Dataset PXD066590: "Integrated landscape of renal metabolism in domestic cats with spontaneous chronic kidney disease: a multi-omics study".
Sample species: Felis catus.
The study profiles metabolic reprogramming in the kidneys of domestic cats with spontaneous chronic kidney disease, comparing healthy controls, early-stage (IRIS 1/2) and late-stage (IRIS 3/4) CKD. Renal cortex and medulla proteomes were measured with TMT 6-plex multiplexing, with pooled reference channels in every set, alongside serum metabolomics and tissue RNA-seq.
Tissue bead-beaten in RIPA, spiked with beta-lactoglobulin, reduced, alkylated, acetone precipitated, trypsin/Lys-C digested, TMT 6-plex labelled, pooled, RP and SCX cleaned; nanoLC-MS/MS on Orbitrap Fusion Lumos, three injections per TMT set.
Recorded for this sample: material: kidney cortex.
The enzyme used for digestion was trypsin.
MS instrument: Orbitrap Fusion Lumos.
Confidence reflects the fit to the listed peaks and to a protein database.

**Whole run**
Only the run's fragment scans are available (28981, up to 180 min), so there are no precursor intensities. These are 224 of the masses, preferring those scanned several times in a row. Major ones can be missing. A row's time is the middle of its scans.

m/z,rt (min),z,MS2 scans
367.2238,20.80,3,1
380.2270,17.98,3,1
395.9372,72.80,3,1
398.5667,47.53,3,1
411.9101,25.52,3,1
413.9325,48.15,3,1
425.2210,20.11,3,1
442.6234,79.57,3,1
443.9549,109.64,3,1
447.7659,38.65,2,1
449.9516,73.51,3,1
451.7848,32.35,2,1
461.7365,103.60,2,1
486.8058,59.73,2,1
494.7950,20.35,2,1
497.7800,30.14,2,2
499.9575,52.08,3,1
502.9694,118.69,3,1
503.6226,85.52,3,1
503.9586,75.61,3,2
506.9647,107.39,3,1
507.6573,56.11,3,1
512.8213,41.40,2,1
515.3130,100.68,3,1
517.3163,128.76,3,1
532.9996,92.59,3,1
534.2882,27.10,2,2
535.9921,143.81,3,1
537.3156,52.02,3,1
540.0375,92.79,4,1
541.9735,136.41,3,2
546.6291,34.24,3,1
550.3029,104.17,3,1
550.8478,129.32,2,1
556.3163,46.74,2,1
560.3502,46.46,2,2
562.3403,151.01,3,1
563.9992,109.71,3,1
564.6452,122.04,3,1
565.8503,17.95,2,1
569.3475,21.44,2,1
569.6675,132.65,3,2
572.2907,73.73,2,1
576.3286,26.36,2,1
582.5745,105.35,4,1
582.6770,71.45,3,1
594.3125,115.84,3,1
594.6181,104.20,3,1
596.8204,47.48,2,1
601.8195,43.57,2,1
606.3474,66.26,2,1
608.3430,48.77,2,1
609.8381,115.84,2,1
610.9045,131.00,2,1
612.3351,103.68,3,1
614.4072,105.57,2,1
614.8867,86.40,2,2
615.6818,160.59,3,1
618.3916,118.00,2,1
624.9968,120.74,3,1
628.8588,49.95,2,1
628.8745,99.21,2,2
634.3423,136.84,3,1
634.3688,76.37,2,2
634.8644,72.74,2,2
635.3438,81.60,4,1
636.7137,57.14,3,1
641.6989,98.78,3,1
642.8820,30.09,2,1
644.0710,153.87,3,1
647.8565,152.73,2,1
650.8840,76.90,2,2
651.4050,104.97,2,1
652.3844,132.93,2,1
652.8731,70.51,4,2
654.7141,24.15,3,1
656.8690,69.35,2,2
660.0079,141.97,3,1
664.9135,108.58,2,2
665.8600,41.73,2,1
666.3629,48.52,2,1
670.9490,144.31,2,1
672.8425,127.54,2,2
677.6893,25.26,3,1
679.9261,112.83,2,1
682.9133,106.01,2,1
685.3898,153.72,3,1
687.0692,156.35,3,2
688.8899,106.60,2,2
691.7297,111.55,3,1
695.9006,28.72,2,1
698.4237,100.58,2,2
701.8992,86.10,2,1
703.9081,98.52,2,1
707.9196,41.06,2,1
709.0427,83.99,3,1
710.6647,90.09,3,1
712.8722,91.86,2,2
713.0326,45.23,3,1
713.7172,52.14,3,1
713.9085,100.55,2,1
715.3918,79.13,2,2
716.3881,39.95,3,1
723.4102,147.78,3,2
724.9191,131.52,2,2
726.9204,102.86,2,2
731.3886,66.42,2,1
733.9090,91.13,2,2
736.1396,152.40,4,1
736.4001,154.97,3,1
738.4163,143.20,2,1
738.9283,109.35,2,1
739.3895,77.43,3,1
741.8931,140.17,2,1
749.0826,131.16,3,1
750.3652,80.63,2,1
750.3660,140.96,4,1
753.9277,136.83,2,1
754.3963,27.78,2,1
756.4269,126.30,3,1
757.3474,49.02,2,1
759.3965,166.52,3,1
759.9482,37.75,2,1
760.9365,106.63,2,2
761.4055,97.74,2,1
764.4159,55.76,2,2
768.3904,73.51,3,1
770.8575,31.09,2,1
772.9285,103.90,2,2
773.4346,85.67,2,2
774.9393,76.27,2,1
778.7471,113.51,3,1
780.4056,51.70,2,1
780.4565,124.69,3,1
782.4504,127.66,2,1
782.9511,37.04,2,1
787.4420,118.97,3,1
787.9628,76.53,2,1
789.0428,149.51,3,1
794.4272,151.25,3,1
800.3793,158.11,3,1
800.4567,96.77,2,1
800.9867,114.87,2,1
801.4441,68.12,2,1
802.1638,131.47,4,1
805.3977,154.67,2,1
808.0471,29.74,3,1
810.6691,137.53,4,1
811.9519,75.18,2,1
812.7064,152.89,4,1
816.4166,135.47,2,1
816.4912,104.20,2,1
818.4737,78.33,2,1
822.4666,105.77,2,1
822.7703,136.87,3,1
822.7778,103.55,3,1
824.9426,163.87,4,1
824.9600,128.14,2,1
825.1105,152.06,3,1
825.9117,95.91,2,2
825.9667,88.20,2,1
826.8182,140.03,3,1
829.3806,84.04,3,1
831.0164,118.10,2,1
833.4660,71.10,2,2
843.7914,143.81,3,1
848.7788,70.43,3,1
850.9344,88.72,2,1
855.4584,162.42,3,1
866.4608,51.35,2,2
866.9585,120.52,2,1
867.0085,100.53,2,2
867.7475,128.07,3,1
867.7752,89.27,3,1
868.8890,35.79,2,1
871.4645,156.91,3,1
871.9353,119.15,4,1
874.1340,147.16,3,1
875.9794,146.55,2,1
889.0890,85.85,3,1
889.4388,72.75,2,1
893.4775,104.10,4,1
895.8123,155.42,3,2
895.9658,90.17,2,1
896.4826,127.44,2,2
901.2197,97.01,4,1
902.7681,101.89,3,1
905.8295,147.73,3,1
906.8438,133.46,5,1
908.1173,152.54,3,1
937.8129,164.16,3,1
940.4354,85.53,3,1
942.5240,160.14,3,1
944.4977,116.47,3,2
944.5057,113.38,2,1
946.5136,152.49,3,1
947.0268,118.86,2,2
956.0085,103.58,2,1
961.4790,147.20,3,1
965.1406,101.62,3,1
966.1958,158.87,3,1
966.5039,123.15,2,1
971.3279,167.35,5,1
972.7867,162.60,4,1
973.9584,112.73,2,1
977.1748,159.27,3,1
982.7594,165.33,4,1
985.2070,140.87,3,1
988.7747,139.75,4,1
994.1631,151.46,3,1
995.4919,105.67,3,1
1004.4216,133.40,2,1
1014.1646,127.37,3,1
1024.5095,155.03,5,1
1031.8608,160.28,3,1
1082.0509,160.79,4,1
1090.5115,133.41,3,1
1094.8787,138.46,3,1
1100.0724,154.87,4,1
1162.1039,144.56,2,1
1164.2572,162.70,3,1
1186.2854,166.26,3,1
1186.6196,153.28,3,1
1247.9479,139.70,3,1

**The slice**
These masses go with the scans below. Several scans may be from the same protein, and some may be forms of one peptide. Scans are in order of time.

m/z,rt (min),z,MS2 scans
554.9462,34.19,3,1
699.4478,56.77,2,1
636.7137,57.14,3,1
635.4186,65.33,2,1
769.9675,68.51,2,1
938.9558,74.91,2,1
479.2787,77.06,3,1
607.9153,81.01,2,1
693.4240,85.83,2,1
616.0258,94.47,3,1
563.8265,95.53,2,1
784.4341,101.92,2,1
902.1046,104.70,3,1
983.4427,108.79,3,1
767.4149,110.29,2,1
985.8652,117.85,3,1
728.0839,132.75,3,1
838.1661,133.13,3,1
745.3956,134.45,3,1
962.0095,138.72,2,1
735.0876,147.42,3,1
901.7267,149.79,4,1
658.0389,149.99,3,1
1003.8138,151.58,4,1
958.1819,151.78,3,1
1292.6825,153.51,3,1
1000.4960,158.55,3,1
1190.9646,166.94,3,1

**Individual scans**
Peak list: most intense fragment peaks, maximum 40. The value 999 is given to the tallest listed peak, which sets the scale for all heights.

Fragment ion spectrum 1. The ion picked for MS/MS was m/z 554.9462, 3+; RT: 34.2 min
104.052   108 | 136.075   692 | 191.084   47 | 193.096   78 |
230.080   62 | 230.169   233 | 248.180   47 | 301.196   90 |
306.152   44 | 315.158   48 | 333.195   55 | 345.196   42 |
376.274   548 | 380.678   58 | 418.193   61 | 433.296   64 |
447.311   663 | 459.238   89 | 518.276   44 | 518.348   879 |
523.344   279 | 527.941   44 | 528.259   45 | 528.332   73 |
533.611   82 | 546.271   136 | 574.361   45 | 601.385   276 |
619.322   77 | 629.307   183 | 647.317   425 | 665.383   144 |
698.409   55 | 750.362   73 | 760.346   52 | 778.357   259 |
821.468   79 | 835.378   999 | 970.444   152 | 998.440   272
Peak identities:
- y1, 376.27
- y2, 447.31
- y3, 518.35
- y4, 665.38
- y4++, 333.20
- b1, 345.20
- b2, 459.24
- b3, 546.27
- b4, 647.32
- b5, 778.36
- b6, 835.38
- b7, 998.44
- y4-CH4SO, 601.39
- y4-CH4SO++, 301.20
- y6-CH4SO, 821.47
- b3-H2O, 528.26
- b4-H2O, 629.31
- b5-H2O, 760.35
- a3, 518.28
- a4, 619.32
- a5, 750.36
- a7, 970.44
- parent-CH4SO+++, 533.61
- Imm-M, 104.05
- Imm-Y, 136.08
- cleaved tag, 230.17
Interpretation: (tmt)-DNSTMGYM(ox)AAK(tmt)
Posterior probability: 0.99
Lower-ranked matches: nothing close
From: Heat shock protein 90 alpha family class A member 1 (HSP90AA1, A0ABI7XXT9)

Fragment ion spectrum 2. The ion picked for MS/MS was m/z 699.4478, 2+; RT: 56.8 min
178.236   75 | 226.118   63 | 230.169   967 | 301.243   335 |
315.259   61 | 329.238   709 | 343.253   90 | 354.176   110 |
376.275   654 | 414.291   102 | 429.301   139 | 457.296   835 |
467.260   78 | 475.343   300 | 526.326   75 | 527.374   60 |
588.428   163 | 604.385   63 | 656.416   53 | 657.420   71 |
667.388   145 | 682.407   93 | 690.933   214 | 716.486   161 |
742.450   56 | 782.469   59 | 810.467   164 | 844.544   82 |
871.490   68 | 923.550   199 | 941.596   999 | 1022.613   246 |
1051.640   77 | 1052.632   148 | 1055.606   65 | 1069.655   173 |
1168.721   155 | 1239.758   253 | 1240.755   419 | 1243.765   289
Peak identities:
- y1, 376.28
- y2, 475.34
- y3, 588.43
- y4, 716.49
- y5, 844.54
- y6, 941.60
- y7, 1069.66
- b1, 329.24
- b2, 457.30
- b4, 682.41
- b5, 810.47
- b6, 923.55
- b7, 1022.61
- y7-NH3, 1052.63
- a1, 301.24
- a2, 429.30
- a5, 782.47
- parent-NH3++, 690.93
- int. QP, 226.12
- int. QPQ, 354.18
- int. PQQL, 467.26
- cleaved tag, 230.17
Interpretation: (tmt)-VQPQQLVK(tmt)
Posterior probability: 0.99
Lower-ranked matches: nothing close
From: Inter-alpha-trypsin inhibitor heavy chain 4 (ITIH4, A0ABI7XZM6)

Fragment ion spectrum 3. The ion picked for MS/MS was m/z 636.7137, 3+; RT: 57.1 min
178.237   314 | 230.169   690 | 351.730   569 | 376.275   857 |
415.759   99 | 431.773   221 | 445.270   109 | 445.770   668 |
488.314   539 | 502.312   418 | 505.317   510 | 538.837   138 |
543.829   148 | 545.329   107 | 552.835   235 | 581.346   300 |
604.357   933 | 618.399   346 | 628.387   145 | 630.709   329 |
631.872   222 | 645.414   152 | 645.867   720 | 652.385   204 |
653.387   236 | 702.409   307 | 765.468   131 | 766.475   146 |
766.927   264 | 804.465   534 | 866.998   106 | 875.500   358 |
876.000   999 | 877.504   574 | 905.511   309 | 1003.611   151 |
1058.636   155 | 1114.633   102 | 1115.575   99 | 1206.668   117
Peak identities:
- y1, 376.28
- y2, 505.32
- y3, 618.40
- y5, 804.47
- y6, 905.51
- y9, 1206.67
- b2++, 351.73
- b4++, 445.77
- b5, 1003.61
- b5++, 502.31
- b6++, 552.84
- b7++, 581.35
- b8++, 645.87
- b9++, 702.41
- b10++, 766.93
- b6-H2O++, 543.83
- parent-H2O+++, 630.71
- cleaved tag, 230.17
Interpretation: (tmt)-K(tmt)DTSITGELEK(tmt)
Posterior probability: 0.99
Lower-ranked matches: nothing close
From: Myosin heavy chain 11 (MYH11, A0ABI7XPR3)

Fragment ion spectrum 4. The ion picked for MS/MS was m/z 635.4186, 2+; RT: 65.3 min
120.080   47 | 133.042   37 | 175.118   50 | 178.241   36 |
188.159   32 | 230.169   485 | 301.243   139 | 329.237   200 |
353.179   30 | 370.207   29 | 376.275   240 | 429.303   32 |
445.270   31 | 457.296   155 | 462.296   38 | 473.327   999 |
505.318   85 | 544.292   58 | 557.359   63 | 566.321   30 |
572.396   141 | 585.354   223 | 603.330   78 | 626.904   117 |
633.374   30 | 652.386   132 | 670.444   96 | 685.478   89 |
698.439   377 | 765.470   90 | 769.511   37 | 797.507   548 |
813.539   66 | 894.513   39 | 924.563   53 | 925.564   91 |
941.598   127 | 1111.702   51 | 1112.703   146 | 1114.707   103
Peak identities:
- y1, 376.28
- y2, 473.33
- y3, 572.40
- y4, 685.48
- y5, 813.54
- y6, 941.60
- b1, 329.24
- b2, 457.30
- b3, 585.35
- b4, 698.44
- b5, 797.51
- y6-NH3, 924.56
- a1, 301.24
- a2, 429.30
- a3, 557.36
- a4, 670.44
- a5, 769.51
- parent-NH3++, 626.90
- int. QQL, 370.21
- cleaved tag, 230.17
Interpretation: (tmt)-VQQLVPK(tmt)
Posterior probability: 0.99
Lower-ranked matches: nothing close
From: Actinin alpha 4 (ACTN4, A0ABI8AA22)

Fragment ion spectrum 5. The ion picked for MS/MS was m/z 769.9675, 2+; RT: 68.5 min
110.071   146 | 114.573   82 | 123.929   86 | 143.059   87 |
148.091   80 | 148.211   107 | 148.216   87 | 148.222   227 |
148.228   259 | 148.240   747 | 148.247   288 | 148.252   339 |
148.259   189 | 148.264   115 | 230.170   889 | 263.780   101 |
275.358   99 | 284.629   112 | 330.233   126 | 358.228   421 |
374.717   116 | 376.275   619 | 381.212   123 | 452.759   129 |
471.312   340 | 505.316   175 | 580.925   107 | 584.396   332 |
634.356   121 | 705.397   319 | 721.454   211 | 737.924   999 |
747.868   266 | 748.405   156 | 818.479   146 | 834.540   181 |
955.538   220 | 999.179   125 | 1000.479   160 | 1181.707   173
Peak identities:
- y1, 376.28
- y2, 505.32
- y3, 634.36
- y4, 705.40
- y5, 818.48
- y6, 955.54
- y8, 1181.71
- b1, 358.23
- b2, 471.31
- b3, 584.40
- b4, 721.45
- b5, 834.54
- a1, 330.23
- Imm-H, 110.07
- cleaved tag, 230.17
Interpretation: (tmt)-QLLHLAEEK(tmt)
Posterior probability: 0.99
Lower-ranked matches: nothing close
From: Vigilin (HDLBP, A0ABI7XHM9)

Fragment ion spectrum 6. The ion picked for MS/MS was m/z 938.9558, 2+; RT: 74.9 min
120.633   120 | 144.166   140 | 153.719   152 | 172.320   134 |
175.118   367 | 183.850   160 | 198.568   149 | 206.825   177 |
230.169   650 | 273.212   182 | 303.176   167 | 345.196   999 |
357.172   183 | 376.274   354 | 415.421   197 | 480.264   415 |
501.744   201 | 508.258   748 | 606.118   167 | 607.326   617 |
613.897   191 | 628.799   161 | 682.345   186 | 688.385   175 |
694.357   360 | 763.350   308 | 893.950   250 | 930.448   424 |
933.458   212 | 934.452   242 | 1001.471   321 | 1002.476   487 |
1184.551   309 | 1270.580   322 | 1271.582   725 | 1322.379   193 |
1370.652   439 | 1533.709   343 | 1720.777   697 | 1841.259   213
Peak identities:
- y1, 175.12
- y2, 303.18
- y6, 763.35
- y8, 933.46
- y11, 1270.58
- b1, 345.20
- b2, 508.26
- b3, 607.33
- b4, 694.36
- b7, 1001.47
- a2, 480.26
- parent-NH3++, 930.45
- cleaved tag, 230.17
Interpretation: (tmt)-DYVSSYGIC(cam)SVNQR
Posterior probability: 0.99
Lower-ranked matches: nothing close
From: Acyltransferase (MOGAT3, A0ABI7W8V4)

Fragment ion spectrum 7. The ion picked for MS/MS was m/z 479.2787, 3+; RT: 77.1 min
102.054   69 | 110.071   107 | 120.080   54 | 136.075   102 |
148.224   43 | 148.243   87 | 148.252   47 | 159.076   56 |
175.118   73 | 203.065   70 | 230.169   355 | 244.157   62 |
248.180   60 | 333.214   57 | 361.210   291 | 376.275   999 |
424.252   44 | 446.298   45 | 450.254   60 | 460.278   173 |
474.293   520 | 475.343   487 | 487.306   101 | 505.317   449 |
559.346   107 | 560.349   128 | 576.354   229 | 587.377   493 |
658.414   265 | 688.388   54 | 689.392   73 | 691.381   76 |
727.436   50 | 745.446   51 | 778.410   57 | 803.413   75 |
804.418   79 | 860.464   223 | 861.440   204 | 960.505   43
Peak identities:
- y1, 376.28
- y2, 505.32
- y3, 576.35
- y4, 691.38
- y5, 778.41
- b1, 361.21
- b2, 474.29
- b3, 587.38
- b4, 658.41
- b5, 745.45
- y2-H2O, 487.31
- y2-H2O++, 244.16
- b5-H2O, 727.44
- a1, 333.21
- a2, 446.30
- int. AS, 159.08
- int. SD, 203.07
- Imm-E, 102.05
- cleaved tag, 230.17
Interpretation: (tmt)-MILASDAEK(tmt)
Posterior probability: 0.99
Lower-ranked matches: nothing close
From: Inter-alpha-trypsin inhibitor heavy chain 4 (ITIH4, A0ABI7XZM6)

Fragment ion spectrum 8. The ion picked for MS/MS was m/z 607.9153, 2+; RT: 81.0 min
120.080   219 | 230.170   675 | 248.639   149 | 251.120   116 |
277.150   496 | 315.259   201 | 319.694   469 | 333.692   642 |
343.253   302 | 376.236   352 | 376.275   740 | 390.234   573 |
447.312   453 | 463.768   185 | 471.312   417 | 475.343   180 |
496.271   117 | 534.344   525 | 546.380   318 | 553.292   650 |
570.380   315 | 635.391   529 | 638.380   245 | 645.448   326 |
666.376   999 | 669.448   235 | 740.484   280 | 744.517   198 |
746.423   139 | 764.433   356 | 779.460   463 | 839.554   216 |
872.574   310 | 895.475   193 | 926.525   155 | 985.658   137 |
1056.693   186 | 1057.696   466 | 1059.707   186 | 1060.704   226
Peak identities: none made
Interpretation: no peptide assigned

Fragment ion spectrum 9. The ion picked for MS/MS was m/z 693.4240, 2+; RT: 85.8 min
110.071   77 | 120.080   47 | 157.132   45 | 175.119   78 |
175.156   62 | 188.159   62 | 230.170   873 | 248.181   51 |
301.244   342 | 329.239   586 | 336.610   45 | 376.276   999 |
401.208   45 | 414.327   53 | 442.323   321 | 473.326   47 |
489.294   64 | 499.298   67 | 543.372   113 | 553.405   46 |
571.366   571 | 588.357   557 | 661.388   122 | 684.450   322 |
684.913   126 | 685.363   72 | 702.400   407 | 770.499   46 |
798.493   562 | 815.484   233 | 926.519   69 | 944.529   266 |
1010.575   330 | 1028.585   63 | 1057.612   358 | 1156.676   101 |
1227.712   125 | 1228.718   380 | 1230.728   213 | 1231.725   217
Peak identities:
- y1, 376.28
- y3, 588.36
- y4, 702.40
- y5, 815.48
- y6, 944.53
- y7, 1057.61
- b1, 329.24
- b2, 442.32
- b3, 571.37
- b4, 684.45
- b5, 798.49
- b7, 1010.58
- y6-H2O, 926.52
- a1, 301.24
- a2, 414.33
- a3, 543.37
- a5, 770.50
- parent-NH3++, 684.91
- cleaved tag, 230.17
Interpretation: (tmt)-VIELNPDK(tmt)
Posterior probability: 0.99
Lower-ranked matches: nothing close
From: FAD/NAD(P)-binding domain-containing protein (CBLIF, A0ABI7X8H4)

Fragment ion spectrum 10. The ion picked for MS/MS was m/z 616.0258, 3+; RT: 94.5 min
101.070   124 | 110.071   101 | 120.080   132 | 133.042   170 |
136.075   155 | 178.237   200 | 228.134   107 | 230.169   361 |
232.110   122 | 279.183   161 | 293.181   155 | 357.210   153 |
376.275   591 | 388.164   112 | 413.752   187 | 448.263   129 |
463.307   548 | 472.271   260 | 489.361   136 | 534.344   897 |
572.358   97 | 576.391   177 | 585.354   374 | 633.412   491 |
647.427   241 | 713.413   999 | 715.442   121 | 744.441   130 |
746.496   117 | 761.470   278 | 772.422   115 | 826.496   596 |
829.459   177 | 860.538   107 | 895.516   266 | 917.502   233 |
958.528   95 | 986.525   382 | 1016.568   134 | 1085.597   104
Peak identities:
- y1, 376.28
- y2, 463.31
- y3, 534.34
- y4, 633.41
- y5, 761.47
- y6, 860.54
- b2, 472.27
- b3, 585.35
- b4, 713.41
- b5, 826.50
- b6, 986.53
- b7, 1085.60
- y5-NH3, 744.44
- a6, 958.53
- int. NL, 228.13
- int. C(cam)VQ, 388.16
- Imm-Q, 101.07
- Imm-C(cam), 133.04
- cleaved tag, 230.17
Interpretation: (tmt)-QNLQLC(cam)VQVASK(tmt)
Posterior probability: 0.50
Lower-ranked matches: (tmt)-QNLQIC(cam)VQVASK(tmt) (prob. 0.50)
From: Clathrin heavy chain (CLTC, A0ABI7Z5T9)

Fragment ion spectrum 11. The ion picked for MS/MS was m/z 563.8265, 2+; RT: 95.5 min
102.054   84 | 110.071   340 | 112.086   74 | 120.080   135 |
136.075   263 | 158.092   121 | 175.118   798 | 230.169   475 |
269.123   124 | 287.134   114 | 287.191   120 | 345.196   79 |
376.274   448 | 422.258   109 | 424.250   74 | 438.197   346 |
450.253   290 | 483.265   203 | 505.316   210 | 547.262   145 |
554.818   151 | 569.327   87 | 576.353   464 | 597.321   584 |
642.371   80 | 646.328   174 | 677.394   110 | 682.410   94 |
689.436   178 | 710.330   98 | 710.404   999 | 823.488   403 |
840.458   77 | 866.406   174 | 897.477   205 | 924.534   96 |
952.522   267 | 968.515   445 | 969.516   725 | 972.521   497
Peak identities:
- y1, 175.12
- y5, 677.39
- y6, 840.46
- b1, 287.19
- b2, 450.25
- b3, 597.32
- b4, 710.40
- b5, 823.49
- b6, 952.52
- y1-NH3, 158.09
- y2-NH3, 287.13
- a2, 422.26
- a3, 569.33
- a4, 682.41
- a6, 924.53
- parent-H2O++, 554.82
- Imm-E, 102.05
- Imm-R-NH3, 112.09
- Imm-F, 120.08
- Imm-Y, 136.08
- cleaved tag, 230.17
Interpretation: (tmt)-GYFLIER
Posterior probability: 0.99
Lower-ranked matches: nothing close
From: Cathepsin H (A0ABI7ZE74)

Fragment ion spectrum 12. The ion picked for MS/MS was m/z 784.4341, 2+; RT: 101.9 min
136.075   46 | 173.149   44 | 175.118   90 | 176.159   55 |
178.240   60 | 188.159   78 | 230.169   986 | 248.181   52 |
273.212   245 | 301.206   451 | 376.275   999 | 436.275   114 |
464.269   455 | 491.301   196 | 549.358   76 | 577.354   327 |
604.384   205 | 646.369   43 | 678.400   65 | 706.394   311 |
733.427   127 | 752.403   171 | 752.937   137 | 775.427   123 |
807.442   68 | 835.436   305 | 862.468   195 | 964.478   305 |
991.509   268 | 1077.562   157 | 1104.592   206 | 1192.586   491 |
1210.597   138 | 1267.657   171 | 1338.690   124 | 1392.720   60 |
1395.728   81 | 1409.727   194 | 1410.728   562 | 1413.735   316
Peak identities:
- y1, 376.28
- y2, 491.30
- y3, 604.38
- y4, 733.43
- y5, 862.47
- y6, 991.51
- y7, 1104.59
- y8, 1267.66
- b1, 301.21
- b2, 464.27
- b3, 577.35
- b4, 706.39
- b5, 835.44
- b6, 964.48
- b7, 1077.56
- b8, 1192.59
- a1, 273.21
- a2, 436.28
- a3, 549.36
- a4, 678.40
- a5, 807.44
- parent-H2O++, 775.43
- Imm-Y, 136.08
- cleaved tag, 230.17
Interpretation: (tmt)-AYLEEELDK(tmt)
Posterior probability: 0.99
Lower-ranked matches: nothing close
From: Kynureninase (KYNU, A0ABI7ZBI4)

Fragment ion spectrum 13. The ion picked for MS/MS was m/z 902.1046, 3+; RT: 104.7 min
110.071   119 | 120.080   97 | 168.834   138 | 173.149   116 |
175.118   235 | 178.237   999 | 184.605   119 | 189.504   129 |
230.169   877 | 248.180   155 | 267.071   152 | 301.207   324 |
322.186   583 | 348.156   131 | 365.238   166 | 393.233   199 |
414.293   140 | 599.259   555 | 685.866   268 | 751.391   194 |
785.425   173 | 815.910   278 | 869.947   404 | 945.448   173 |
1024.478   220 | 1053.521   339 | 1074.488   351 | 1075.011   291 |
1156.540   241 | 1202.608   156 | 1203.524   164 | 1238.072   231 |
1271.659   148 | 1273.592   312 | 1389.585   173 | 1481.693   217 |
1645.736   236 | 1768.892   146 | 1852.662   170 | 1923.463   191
Peak identities:
- y1, 175.12
- y4, 599.26
- y8, 1271.66
- y9++, 685.87
- y10++, 751.39
- y11++, 815.91
- y14++, 945.45
- y16++, 1024.48
- y17++, 1075.01
- y18++, 1156.54
- b1, 393.23
- b8, 1074.49
- b9, 1203.52
- b15++, 1053.52
- a1, 365.24
- cleaved tag, 230.17
Interpretation: (tmt)-YYTSASGDEMVSLK(tmt)DYC(cam)TR
Posterior probability: 0.99
Lower-ranked matches: nothing close
From: Heat shock protein 90 alpha family class A member 1 (HSP90AA1, A0ABI7XXT9)

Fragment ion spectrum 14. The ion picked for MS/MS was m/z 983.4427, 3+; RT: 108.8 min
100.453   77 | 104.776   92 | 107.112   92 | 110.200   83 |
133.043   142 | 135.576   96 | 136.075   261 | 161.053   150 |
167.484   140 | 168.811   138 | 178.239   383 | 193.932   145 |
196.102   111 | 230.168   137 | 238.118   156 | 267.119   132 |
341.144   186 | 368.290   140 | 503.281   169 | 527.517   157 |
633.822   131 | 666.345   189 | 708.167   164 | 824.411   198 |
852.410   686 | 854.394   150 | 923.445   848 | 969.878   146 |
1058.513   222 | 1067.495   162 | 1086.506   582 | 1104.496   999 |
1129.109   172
Peak identities:
- y9, 1104.50
- b2, 503.28
- b3, 666.35
- b5, 852.41
- b6, 923.45
- b7, 1086.51
- a5, 824.41
- a7, 1058.51
- Imm-C(cam), 133.04
- Imm-Y, 136.08
- cleaved tag, 230.17
Interpretation: (tmt)-C(cam)LYGEAYPSC(cam)SPGTAPTAEEELC(cam)R with an M+1 precursor
Posterior probability: 0.90
Lower-ranked matches: nothing close
From: Wolframin ER transmembrane glycoprotein (WFS1, A0ABI7Y786)

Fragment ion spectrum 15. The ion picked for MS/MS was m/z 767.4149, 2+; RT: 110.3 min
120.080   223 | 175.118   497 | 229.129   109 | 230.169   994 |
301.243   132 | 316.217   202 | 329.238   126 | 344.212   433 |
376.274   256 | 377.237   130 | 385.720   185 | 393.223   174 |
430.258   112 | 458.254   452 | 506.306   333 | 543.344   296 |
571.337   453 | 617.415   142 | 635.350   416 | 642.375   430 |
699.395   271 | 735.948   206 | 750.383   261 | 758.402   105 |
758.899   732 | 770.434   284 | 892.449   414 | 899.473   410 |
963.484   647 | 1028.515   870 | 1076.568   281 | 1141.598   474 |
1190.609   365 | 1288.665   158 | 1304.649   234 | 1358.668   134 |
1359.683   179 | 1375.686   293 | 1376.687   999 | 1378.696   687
Peak identities:
- y1, 175.12
- y3, 393.22
- y4, 506.31
- y5, 635.35
- y8, 892.45
- y9, 963.48
- y10, 1076.57
- y11, 1190.61
- b1, 344.21
- b2, 458.25
- b3, 571.34
- b4, 642.38
- b5, 699.40
- b6, 770.43
- b7, 899.47
- b8, 1028.52
- b9, 1141.60
- b10, 1288.67
- y2-NH3, 229.13
- a1, 316.22
- a2, 430.26
- a3, 543.34
- parent-H2O++, 758.40
- parent-NH3++, 758.90
- Imm-F, 120.08
- cleaved tag, 230.17
Interpretation: (tmt)-NNLAGAEELFAR
Posterior probability: 0.99
Lower-ranked matches: nothing close
From: Clathrin heavy chain (CLTC, A0ABI7Z5T9)

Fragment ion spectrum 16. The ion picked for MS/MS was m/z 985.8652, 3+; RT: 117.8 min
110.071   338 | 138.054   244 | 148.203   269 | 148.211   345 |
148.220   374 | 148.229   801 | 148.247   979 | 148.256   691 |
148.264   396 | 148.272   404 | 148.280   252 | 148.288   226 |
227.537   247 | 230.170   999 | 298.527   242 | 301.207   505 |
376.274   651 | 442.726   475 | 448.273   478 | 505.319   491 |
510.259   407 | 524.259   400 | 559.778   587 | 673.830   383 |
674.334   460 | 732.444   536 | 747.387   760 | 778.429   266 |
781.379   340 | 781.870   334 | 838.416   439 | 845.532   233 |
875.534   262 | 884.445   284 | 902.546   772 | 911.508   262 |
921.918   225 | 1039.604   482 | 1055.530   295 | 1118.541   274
Peak identities:
- y1, 376.27
- y2, 505.32
- y4, 732.44
- y5, 845.53
- y6, 902.55
- y7, 1039.60
- b1, 301.21
- b2, 448.27
- b5, 747.39
- b6, 884.45
- b6++, 442.73
- b7++, 524.26
- b8, 1118.54
- b8++, 559.78
- b10++, 673.83
- b12++, 781.38
- b17++, 1055.53
- Imm-H, 110.07
- cleaved tag, 230.17
- b10++ isotope, 674.33
Interpretation: (tmt)-AFPSDHYAVESQLQLHGLNIEK(tmt) with an M+1 precursor
Posterior probability: 0.99
Lower-ranked matches: nothing close
From: Kynureninase (KYNU, A0ABI7ZBI4)

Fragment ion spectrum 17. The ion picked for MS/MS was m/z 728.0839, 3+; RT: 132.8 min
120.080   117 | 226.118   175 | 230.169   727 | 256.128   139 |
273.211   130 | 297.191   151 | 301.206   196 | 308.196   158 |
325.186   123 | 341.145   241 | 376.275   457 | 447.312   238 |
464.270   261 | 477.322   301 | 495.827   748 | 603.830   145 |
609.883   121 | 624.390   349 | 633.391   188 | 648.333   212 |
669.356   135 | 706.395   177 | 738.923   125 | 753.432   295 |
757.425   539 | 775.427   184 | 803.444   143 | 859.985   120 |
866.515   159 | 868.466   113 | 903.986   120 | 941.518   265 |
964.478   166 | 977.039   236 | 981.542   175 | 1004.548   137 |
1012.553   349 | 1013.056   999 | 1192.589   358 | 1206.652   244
Relative to scan 12, this peptide measures about 614.38 Da heavier. The peaks in common include that scan's b1, b2, b4, b6, b8 and y1.
Peak identities:
- y1, 376.28
- y2, 447.31
- y3, 633.39
- y4++, 495.83
- y6++, 609.88
- y8++, 738.92
- y9++, 803.44
- y10++, 859.99
- y11++, 941.52
- b1, 301.21
- b2, 464.27
- b4, 706.40
- b6, 964.48
- b8, 1192.59
- b9++, 775.43
- b10++, 868.47
- b11++, 903.99
- a1, 273.21
- cleaved tag, 230.17
Interpretation: (tmt)-AYLEEELDK(tmt)WAK(tmt)
Posterior probability: 0.99
Lower-ranked matches: nothing close
From: Kynureninase (KYNU, A0ABI7ZBI4)

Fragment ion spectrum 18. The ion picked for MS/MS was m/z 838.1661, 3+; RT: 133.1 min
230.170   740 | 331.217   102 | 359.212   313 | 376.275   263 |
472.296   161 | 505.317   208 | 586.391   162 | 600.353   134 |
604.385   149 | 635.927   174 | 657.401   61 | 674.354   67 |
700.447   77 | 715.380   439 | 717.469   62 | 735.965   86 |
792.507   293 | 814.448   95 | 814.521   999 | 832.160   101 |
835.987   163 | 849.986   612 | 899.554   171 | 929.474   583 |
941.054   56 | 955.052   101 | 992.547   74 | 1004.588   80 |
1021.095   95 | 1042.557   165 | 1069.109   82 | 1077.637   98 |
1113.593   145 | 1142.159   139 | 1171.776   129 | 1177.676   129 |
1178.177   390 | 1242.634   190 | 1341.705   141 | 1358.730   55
Peak identities:
- y1, 376.28
- y2, 505.32
- y3, 604.39
- y4, 717.47
- y5, 814.52
- y6, 1171.78
- y6++, 586.39
- y7++, 635.93
- y8++, 700.45
- y9++, 735.97
- y10++, 792.51
- y12++, 899.55
- y14++, 1021.10
- y15++, 1077.64
- b1, 359.21
- b2, 472.30
- b3, 600.35
- b4, 715.38
- b5, 814.45
- b6, 929.47
- b7, 1042.56
- b8, 1113.59
- b9, 1242.63
- b10, 1341.71
- b11++, 849.99
- b13++, 955.05
- b14++, 1004.59
- b15++, 1069.11
- a1, 331.22
- parent-H2O+++, 832.16
- cleaved tag, 230.17
Interpretation: (tmt)-ELQDVDLAEVK(tmt)PLVEK(tmt)
Posterior probability: 0.99
Lower-ranked matches: nothing close
From: N-myc downstream-regulated gene 1 protein (NDRG1, A0ABI7WCY6)

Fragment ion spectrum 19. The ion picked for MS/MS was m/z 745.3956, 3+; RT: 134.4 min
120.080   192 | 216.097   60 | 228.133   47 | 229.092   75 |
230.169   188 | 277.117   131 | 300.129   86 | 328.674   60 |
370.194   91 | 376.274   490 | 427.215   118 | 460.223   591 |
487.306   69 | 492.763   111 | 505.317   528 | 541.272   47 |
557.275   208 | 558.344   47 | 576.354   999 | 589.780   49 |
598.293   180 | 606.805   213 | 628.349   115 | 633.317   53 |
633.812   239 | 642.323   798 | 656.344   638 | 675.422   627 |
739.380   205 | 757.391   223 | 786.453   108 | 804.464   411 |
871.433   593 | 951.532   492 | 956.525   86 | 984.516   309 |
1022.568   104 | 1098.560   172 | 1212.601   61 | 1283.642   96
Peak identities:
- y1, 376.27
- y2, 505.32
- y3, 576.35
- y4, 675.42
- y5, 804.46
- y6, 951.53
- y7, 1022.57
- b2, 460.22
- b3, 557.28
- b4, 656.34
- b5, 757.39
- b6, 871.43
- b7, 984.52
- b8, 1098.56
- b9, 1212.60
- b10, 1283.64
- y2-H2O, 487.31
- y3-H2O, 558.34
- y5-H2O, 786.45
- a4, 628.35
- a7, 956.53
- int. TN, 216.10
- int. NL, 228.13
- int. NN, 229.09
- int. FE, 277.12
- int. NNA, 300.13
- Imm-F, 120.08
- cleaved tag, 230.17
Interpretation: (tmt)-DDPVTNLNNAFEVAEK(tmt)
Posterior probability: 0.99
Lower-ranked matches: nothing close
From: Actinin alpha 4 (ACTN4, A0ABI8AA22)

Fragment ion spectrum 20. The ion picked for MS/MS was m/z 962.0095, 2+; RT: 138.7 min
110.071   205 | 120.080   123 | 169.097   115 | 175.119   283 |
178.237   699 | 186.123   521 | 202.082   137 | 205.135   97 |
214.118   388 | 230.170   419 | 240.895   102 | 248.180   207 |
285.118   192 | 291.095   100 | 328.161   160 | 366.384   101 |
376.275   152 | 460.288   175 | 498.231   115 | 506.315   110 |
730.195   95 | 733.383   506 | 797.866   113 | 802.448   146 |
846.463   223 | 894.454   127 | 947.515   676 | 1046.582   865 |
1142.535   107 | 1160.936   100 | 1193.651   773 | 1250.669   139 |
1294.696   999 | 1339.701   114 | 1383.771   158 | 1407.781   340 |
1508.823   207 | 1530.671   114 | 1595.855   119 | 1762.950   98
Peak identities: none made
Interpretation: not identified

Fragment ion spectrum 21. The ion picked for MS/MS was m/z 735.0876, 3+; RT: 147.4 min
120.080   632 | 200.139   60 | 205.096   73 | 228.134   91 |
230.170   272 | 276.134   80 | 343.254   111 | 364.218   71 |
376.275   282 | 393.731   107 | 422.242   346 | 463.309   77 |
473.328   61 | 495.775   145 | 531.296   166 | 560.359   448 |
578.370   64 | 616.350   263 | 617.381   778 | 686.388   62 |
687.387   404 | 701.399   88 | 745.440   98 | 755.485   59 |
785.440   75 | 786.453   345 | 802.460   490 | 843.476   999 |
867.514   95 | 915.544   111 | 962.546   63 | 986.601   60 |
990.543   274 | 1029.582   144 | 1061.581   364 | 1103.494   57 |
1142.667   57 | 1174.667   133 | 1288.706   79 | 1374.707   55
Peak identities:
- y1, 376.28
- y2, 463.31
- y3, 560.36
- y4, 617.38
- y5, 745.44
- y6, 802.46
- y7, 915.54
- y8, 1029.58
- y9, 1142.67
- b1, 343.25
- b4, 616.35
- b5, 687.39
- b6, 786.45
- b7, 843.48
- b8, 990.54
- b9, 1061.58
- b10, 1174.67
- b11, 1288.71
- y5-H2O++, 364.22
- y6-NH3, 785.44
- a3, 473.33
- a8, 962.55
- int. LN-CO, 200.14
- int. GF, 205.10
- int. LN, 228.13
- int. GFA, 276.13
- Imm-F, 120.08
- cleaved tag, 230.17
Interpretation: (tmt)-IASDAVGFALNLGQGPSK(tmt)
Posterior probability: 0.99
Lower-ranked matches: nothing close
From: Galectin (LGALS2, A0ABI7ZHP8)

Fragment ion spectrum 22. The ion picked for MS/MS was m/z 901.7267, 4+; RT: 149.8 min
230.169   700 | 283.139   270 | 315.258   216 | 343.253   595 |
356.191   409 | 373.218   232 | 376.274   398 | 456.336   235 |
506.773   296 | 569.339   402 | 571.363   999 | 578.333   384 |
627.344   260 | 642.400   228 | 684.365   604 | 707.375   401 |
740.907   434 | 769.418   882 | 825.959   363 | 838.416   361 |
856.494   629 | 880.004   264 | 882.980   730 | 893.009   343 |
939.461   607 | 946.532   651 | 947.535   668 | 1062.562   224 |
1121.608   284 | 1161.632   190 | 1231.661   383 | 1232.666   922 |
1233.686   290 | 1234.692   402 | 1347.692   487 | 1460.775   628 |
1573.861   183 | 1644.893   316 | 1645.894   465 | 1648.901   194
Peak identities:
- y1, 376.27
- y3, 578.33
- y4, 707.38
- y5, 838.42
- y6, 939.46
- b6++, 506.77
- b8++, 627.34
- b9++, 684.37
- b10++, 740.91
- b11++, 769.42
- b12++, 825.96
- b13++, 882.98
- int. NPA, 283.14
- int. LQN, 356.19
- cleaved tag, 230.17
Interpretation: (tmt)-FQEHLQLQNLGINPANIGFSTLTMESDK(tmt)
Posterior probability: 0.90
Lower-ranked matches: nothing close
From: Clathrin heavy chain (CLTC, A0ABI7Z5T9)

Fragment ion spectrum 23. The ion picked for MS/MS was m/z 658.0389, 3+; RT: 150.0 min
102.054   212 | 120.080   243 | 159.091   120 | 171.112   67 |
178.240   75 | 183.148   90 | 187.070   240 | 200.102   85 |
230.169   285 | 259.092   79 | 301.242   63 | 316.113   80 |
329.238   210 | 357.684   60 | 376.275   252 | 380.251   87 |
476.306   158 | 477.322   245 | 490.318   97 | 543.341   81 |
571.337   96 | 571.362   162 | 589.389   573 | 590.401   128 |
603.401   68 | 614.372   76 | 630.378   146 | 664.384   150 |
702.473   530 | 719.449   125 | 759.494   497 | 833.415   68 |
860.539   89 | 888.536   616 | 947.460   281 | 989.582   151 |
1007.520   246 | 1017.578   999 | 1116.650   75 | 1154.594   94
Peak identities:
- y1, 376.28
- y2, 477.32
- y3, 590.40
- y4, 719.45
- b4, 664.38
- b7, 1007.52
- b8, 1154.59
- Imm-E, 102.05
- Imm-F, 120.08
- cleaved tag, 230.17
Interpretation: (tmt)-SYIALDDFVEITK(tmt)
Posterior probability: 0.99
Lower-ranked matches: nothing close
From: Wolframin ER transmembrane glycoprotein (WFS1, A0ABI7Y786)

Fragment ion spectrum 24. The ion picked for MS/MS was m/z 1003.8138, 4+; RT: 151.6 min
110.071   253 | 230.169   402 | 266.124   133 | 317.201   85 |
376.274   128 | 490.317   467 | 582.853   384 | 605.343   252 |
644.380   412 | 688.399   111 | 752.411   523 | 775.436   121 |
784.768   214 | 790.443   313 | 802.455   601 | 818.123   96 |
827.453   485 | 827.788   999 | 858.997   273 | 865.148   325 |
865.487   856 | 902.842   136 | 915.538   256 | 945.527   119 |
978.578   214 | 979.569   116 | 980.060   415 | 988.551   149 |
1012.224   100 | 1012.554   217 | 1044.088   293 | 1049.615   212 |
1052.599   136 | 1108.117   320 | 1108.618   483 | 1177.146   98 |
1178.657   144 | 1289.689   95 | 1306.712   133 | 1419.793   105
Peak identities:
- y1, 376.27
- y2, 490.32
- y3, 605.34
- y4, 752.41
- y5, 865.49
- y6, 978.58
- y7, 1049.62
- y8, 1178.66
- y9, 1306.71
- y10, 1419.79
- b1, 317.20
- b4, 644.38
- b6++, 582.85
- b8++, 688.40
- b10++, 802.46
- b11++, 859.00
- b12++, 915.54
- b13++, 980.06
- b14++, 1044.09
- b15++, 1108.12
- b16+++, 784.77
- b17+++, 827.45
- b18+++, 865.15
- b19+++, 902.84
- b20+++, 945.53
- b21+++, 988.55
- b22+++, 1012.22
- y9-NH3, 1289.69
- int. QH, 266.12
- Imm-H, 110.07
- cleaved tag, 230.17
- b17+++ isotope, 827.79
- b22+++ isotope, 1012.55
- b15++ isotope, 1108.62
Interpretation: (tmt)-SIVDYK(tmt)PNLDLLEQQHQLIQEALIFDNK(tmt)
Posterior probability: 0.99
Lower-ranked matches: nothing close
From: Actinin alpha 4 (ACTN4, A0ABI8AA22)

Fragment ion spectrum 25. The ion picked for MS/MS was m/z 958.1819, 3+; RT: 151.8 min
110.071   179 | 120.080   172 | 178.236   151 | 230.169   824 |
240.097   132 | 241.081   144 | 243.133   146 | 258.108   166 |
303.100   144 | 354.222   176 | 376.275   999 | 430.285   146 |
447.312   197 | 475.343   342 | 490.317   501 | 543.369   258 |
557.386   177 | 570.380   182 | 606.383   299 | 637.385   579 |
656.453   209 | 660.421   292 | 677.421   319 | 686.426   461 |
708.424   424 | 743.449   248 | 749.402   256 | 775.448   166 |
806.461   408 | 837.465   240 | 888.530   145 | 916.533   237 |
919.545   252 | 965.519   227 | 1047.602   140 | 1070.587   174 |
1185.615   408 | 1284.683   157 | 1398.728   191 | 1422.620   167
Peak identities:
- y1, 376.28
- y2, 475.34
- y3, 606.38
- y4, 677.42
- y5, 806.46
- y6, 919.55
- y7, 1047.60
- b3, 557.39
- b4, 686.43
- b5, 743.45
- b8, 1070.59
- b9, 1185.62
- b10, 1284.68
- b11, 1398.73
- int. QE-H2O, 240.10
- int. LE, 243.13
- int. QE, 258.11
- cleaved tag, 230.17
Interpretation: (tmt)-ITLEGPTEDVNVAQEQIEAMVK(tmt)
Posterior probability: 0.99
Lower-ranked matches: nothing close
From: Vigilin (HDLBP, A0ABI7XHM9)

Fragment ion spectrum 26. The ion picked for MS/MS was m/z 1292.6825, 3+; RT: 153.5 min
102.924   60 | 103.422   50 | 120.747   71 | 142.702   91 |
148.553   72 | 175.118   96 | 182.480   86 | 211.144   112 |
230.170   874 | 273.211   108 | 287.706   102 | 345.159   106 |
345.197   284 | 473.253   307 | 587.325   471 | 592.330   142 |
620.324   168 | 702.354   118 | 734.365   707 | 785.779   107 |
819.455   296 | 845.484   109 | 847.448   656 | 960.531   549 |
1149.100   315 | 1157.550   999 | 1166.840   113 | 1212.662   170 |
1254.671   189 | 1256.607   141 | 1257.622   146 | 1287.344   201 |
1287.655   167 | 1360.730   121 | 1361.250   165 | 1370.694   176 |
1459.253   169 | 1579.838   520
Peak identities:
- y1, 175.12
- y5, 587.33
- y6, 702.35
- y11, 1157.55
- y15, 1579.84
- b1, 345.20
- b2, 473.25
- b3, 620.32
- b4, 734.37
- b5, 847.45
- b6, 960.53
- b16++, 1149.10
- a3, 592.33
- a5, 819.46
- int. PL, 211.14
- cleaved tag, 230.17
Interpretation: (tmt)-DQFNLISFSGDATQWK(tmt)PLLVPASAEDVNQAR
Posterior probability: 0.90
Lower-ranked matches: nothing close
From: Inter-alpha-trypsin inhibitor heavy chain 4 (ITIH4, A0ABI7XZM6)

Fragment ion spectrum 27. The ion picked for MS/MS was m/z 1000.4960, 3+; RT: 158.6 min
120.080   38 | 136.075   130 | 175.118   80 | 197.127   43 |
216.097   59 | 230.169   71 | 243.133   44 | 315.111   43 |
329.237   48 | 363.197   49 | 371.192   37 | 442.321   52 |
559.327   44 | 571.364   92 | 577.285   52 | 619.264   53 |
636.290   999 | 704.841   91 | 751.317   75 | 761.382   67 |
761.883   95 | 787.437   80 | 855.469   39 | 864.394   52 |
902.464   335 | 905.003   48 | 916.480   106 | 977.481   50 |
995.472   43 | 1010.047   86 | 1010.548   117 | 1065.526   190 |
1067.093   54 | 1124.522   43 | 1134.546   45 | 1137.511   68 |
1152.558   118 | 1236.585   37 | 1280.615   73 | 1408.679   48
Peak identities:
- y1, 175.12
- y5, 636.29
- y6, 751.32
- y7, 864.39
- y8, 977.48
- y9, 1137.51
- y10, 1236.59
- b1, 329.24
- b2, 442.32
- b3, 571.36
- b5, 787.44
- b6, 902.46
- b7, 1065.53
- b8, 1152.56
- b9, 1280.62
- b10, 1408.68
- y5-NH3, 619.26
- b8-H2O, 1134.55
- int. SQ, 216.10
- int. IE, 243.13
- int. PGC(cam), 315.11
- int. QLE, 371.19
- Imm-F, 120.08
- Imm-Y, 136.08
- cleaved tag, 230.17
Interpretation: (tmt)-VIESEDYSQQLEIVC(cam)LIDPGC(cam)FR
Posterior probability: 0.99
Lower-ranked matches: nothing close
From: Ribosome maturation protein SBDS (SBDS, A0ABI7XM75)
Further peaks fit a co-eluting peptide: (tmt)-LSELEDLLPSRPEVPNIIGDTEEVELQEFDSTR, 4+, precursor 1000.51. Ions: y3 363.20, b3 559.33, b6 916.48, y8 995.47, y9 1124.52

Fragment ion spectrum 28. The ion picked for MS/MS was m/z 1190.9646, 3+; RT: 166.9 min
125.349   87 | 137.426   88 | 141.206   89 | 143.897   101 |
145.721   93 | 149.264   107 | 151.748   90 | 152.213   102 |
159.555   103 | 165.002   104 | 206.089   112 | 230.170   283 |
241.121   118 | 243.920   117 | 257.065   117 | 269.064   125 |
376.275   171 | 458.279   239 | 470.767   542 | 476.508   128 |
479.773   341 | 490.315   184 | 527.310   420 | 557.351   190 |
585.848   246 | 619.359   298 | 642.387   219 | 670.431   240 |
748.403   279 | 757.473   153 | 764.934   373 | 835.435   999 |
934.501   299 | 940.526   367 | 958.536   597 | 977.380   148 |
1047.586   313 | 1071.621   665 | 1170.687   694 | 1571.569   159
Peak identities:
- y1, 376.28
- y2, 490.32
- y3, 619.36
- y4, 748.40
- y5, 835.44
- y6, 934.50
- y7, 1047.59
- b2, 458.28
- b3, 557.35
- b4, 670.43
- b7, 958.54
- b8, 1071.62
- b9, 1170.69
- b7-H2O, 940.53
- cleaved tag, 230.17
Interpretation: (tmt)-LDVLSNSLVINMLQSSYGTC(cam)VLVSEENK(tmt)
Posterior probability: 0.99
Lower-ranked matches: nothing close
From: Fructose-1,6-bisphosphatase isozyme 2 (FBP2, A0ABI7WG32)

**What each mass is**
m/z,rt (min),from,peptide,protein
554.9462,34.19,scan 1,(tmt)-DNSTMGYM(ox)AAK(tmt),HSP90AA1
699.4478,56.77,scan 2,(tmt)-VQPQQLVK(tmt),ITIH4
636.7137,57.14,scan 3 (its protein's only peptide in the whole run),(tmt)-K(tmt)DTSITGELEK(tmt),MYH11 (rests on one peptide)
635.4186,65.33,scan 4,(tmt)-VQQLVPK(tmt),ACTN4
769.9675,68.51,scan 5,(tmt)-QLLHLAEEK(tmt),HDLBP
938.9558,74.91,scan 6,(tmt)-DYVSSYGIC(cam)SVNQR,MOGAT3
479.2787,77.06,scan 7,(tmt)-MILASDAEK(tmt),ITIH4
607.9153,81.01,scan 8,no label,-
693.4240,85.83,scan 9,(tmt)-VIELNPDK(tmt),CBLIF
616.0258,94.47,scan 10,(tmt)-QNLQLC(cam)VQVASK(tmt) (I or L uncertain),CLTC
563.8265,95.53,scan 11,(tmt)-GYFLIER,Cathepsin H (A0ABI7ZE74)
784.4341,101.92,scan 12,(tmt)-AYLEEELDK(tmt),KYNU
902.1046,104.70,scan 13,(tmt)-YYTSASGDEMVSLK(tmt)DYC(cam)TR,HSP90AA1
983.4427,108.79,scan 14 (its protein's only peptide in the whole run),(tmt)-C(cam)LYGEAYPSC(cam)SPGTAPTAEEELC(cam)R with an M+1 precursor,WFS1 (rests on one peptide)
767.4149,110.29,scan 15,(tmt)-NNLAGAEELFAR,CLTC
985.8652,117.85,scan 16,(tmt)-AFPSDHYAVESQLQLHGLNIEK(tmt) with an M+1 precursor,KYNU
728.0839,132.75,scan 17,(tmt)-AYLEEELDK(tmt)WAK(tmt),KYNU
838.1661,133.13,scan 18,(tmt)-ELQDVDLAEVK(tmt)PLVEK(tmt),NDRG1
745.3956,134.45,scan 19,(tmt)-DDPVTNLNNAFEVAEK(tmt),ACTN4
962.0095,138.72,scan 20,no label,-
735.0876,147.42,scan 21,(tmt)-IASDAVGFALNLGQGPSK(tmt),LGALS2
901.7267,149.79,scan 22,(tmt)-FQEHLQLQNLGINPANIGFSTLTMESDK(tmt),CLTC
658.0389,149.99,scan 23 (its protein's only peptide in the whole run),(tmt)-SYIALDDFVEITK(tmt),WFS1 (rests on one peptide)
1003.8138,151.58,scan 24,(tmt)-SIVDYK(tmt)PNLDLLEQQHQLIQEALIFDNK(tmt),ACTN4
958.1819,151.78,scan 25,(tmt)-ITLEGPTEDVNVAQEQIEAMVK(tmt),HDLBP
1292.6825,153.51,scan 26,(tmt)-DQFNLISFSGDATQWK(tmt)PLLVPASAEDVNQAR,ITIH4
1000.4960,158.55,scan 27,(tmt)-VIESEDYSQQLEIVC(cam)LIDPGC(cam)FR,SBDS
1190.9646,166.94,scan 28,(tmt)-LDVLSNSLVINMLQSSYGTC(cam)VLVSEENK(tmt),FBP2

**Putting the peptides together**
- Scans 1 and 13: 2 peptides of Heat shock protein 90 alpha family class A member 1 (HSP90AA1, A0ABI7XXT9). These scans cover residues 521-539 and 677-687 of its 788 residues.
- Scans 2, 7 and 26: 3 peptides of Inter-alpha-trypsin inhibitor heavy chain 4 (ITIH4, A0ABI7XZM6). These scans cover residues 218-225, 362-392 and 614-622 of its 988 residues.
- Scans 4, 19 and 24: 3 peptides of Actinin alpha 4 (ACTN4, A0ABI8AA22). These scans cover residues 331-346, 739-745 and 809-836 of its 1078 residues.
- Scans 5 and 25: 2 peptides of Vigilin (HDLBP, A0ABI7XHM9). These scans cover residues 408-429 and 715-723 of its 1268 residues.
- Scans 10, 15 and 22: 3 peptides of Clathrin heavy chain (CLTC, A0ABI7Z5T9). These scans cover residues 9-36, 355-366 and 677-688 of its 1682 residues.
- Scans 12, 16 and 17: 3 peptides of Kynureninase (KYNU, A0ABI7ZBI4). These scans cover residues 85-96 and 164-185 of its 469 residues.
- Scans 14 and 23: 2 peptides of Wolframin ER transmembrane glycoprotein (WFS1, A0ABI7Y786). These scans cover residues 240-252 and 732-755 of its 888 residues.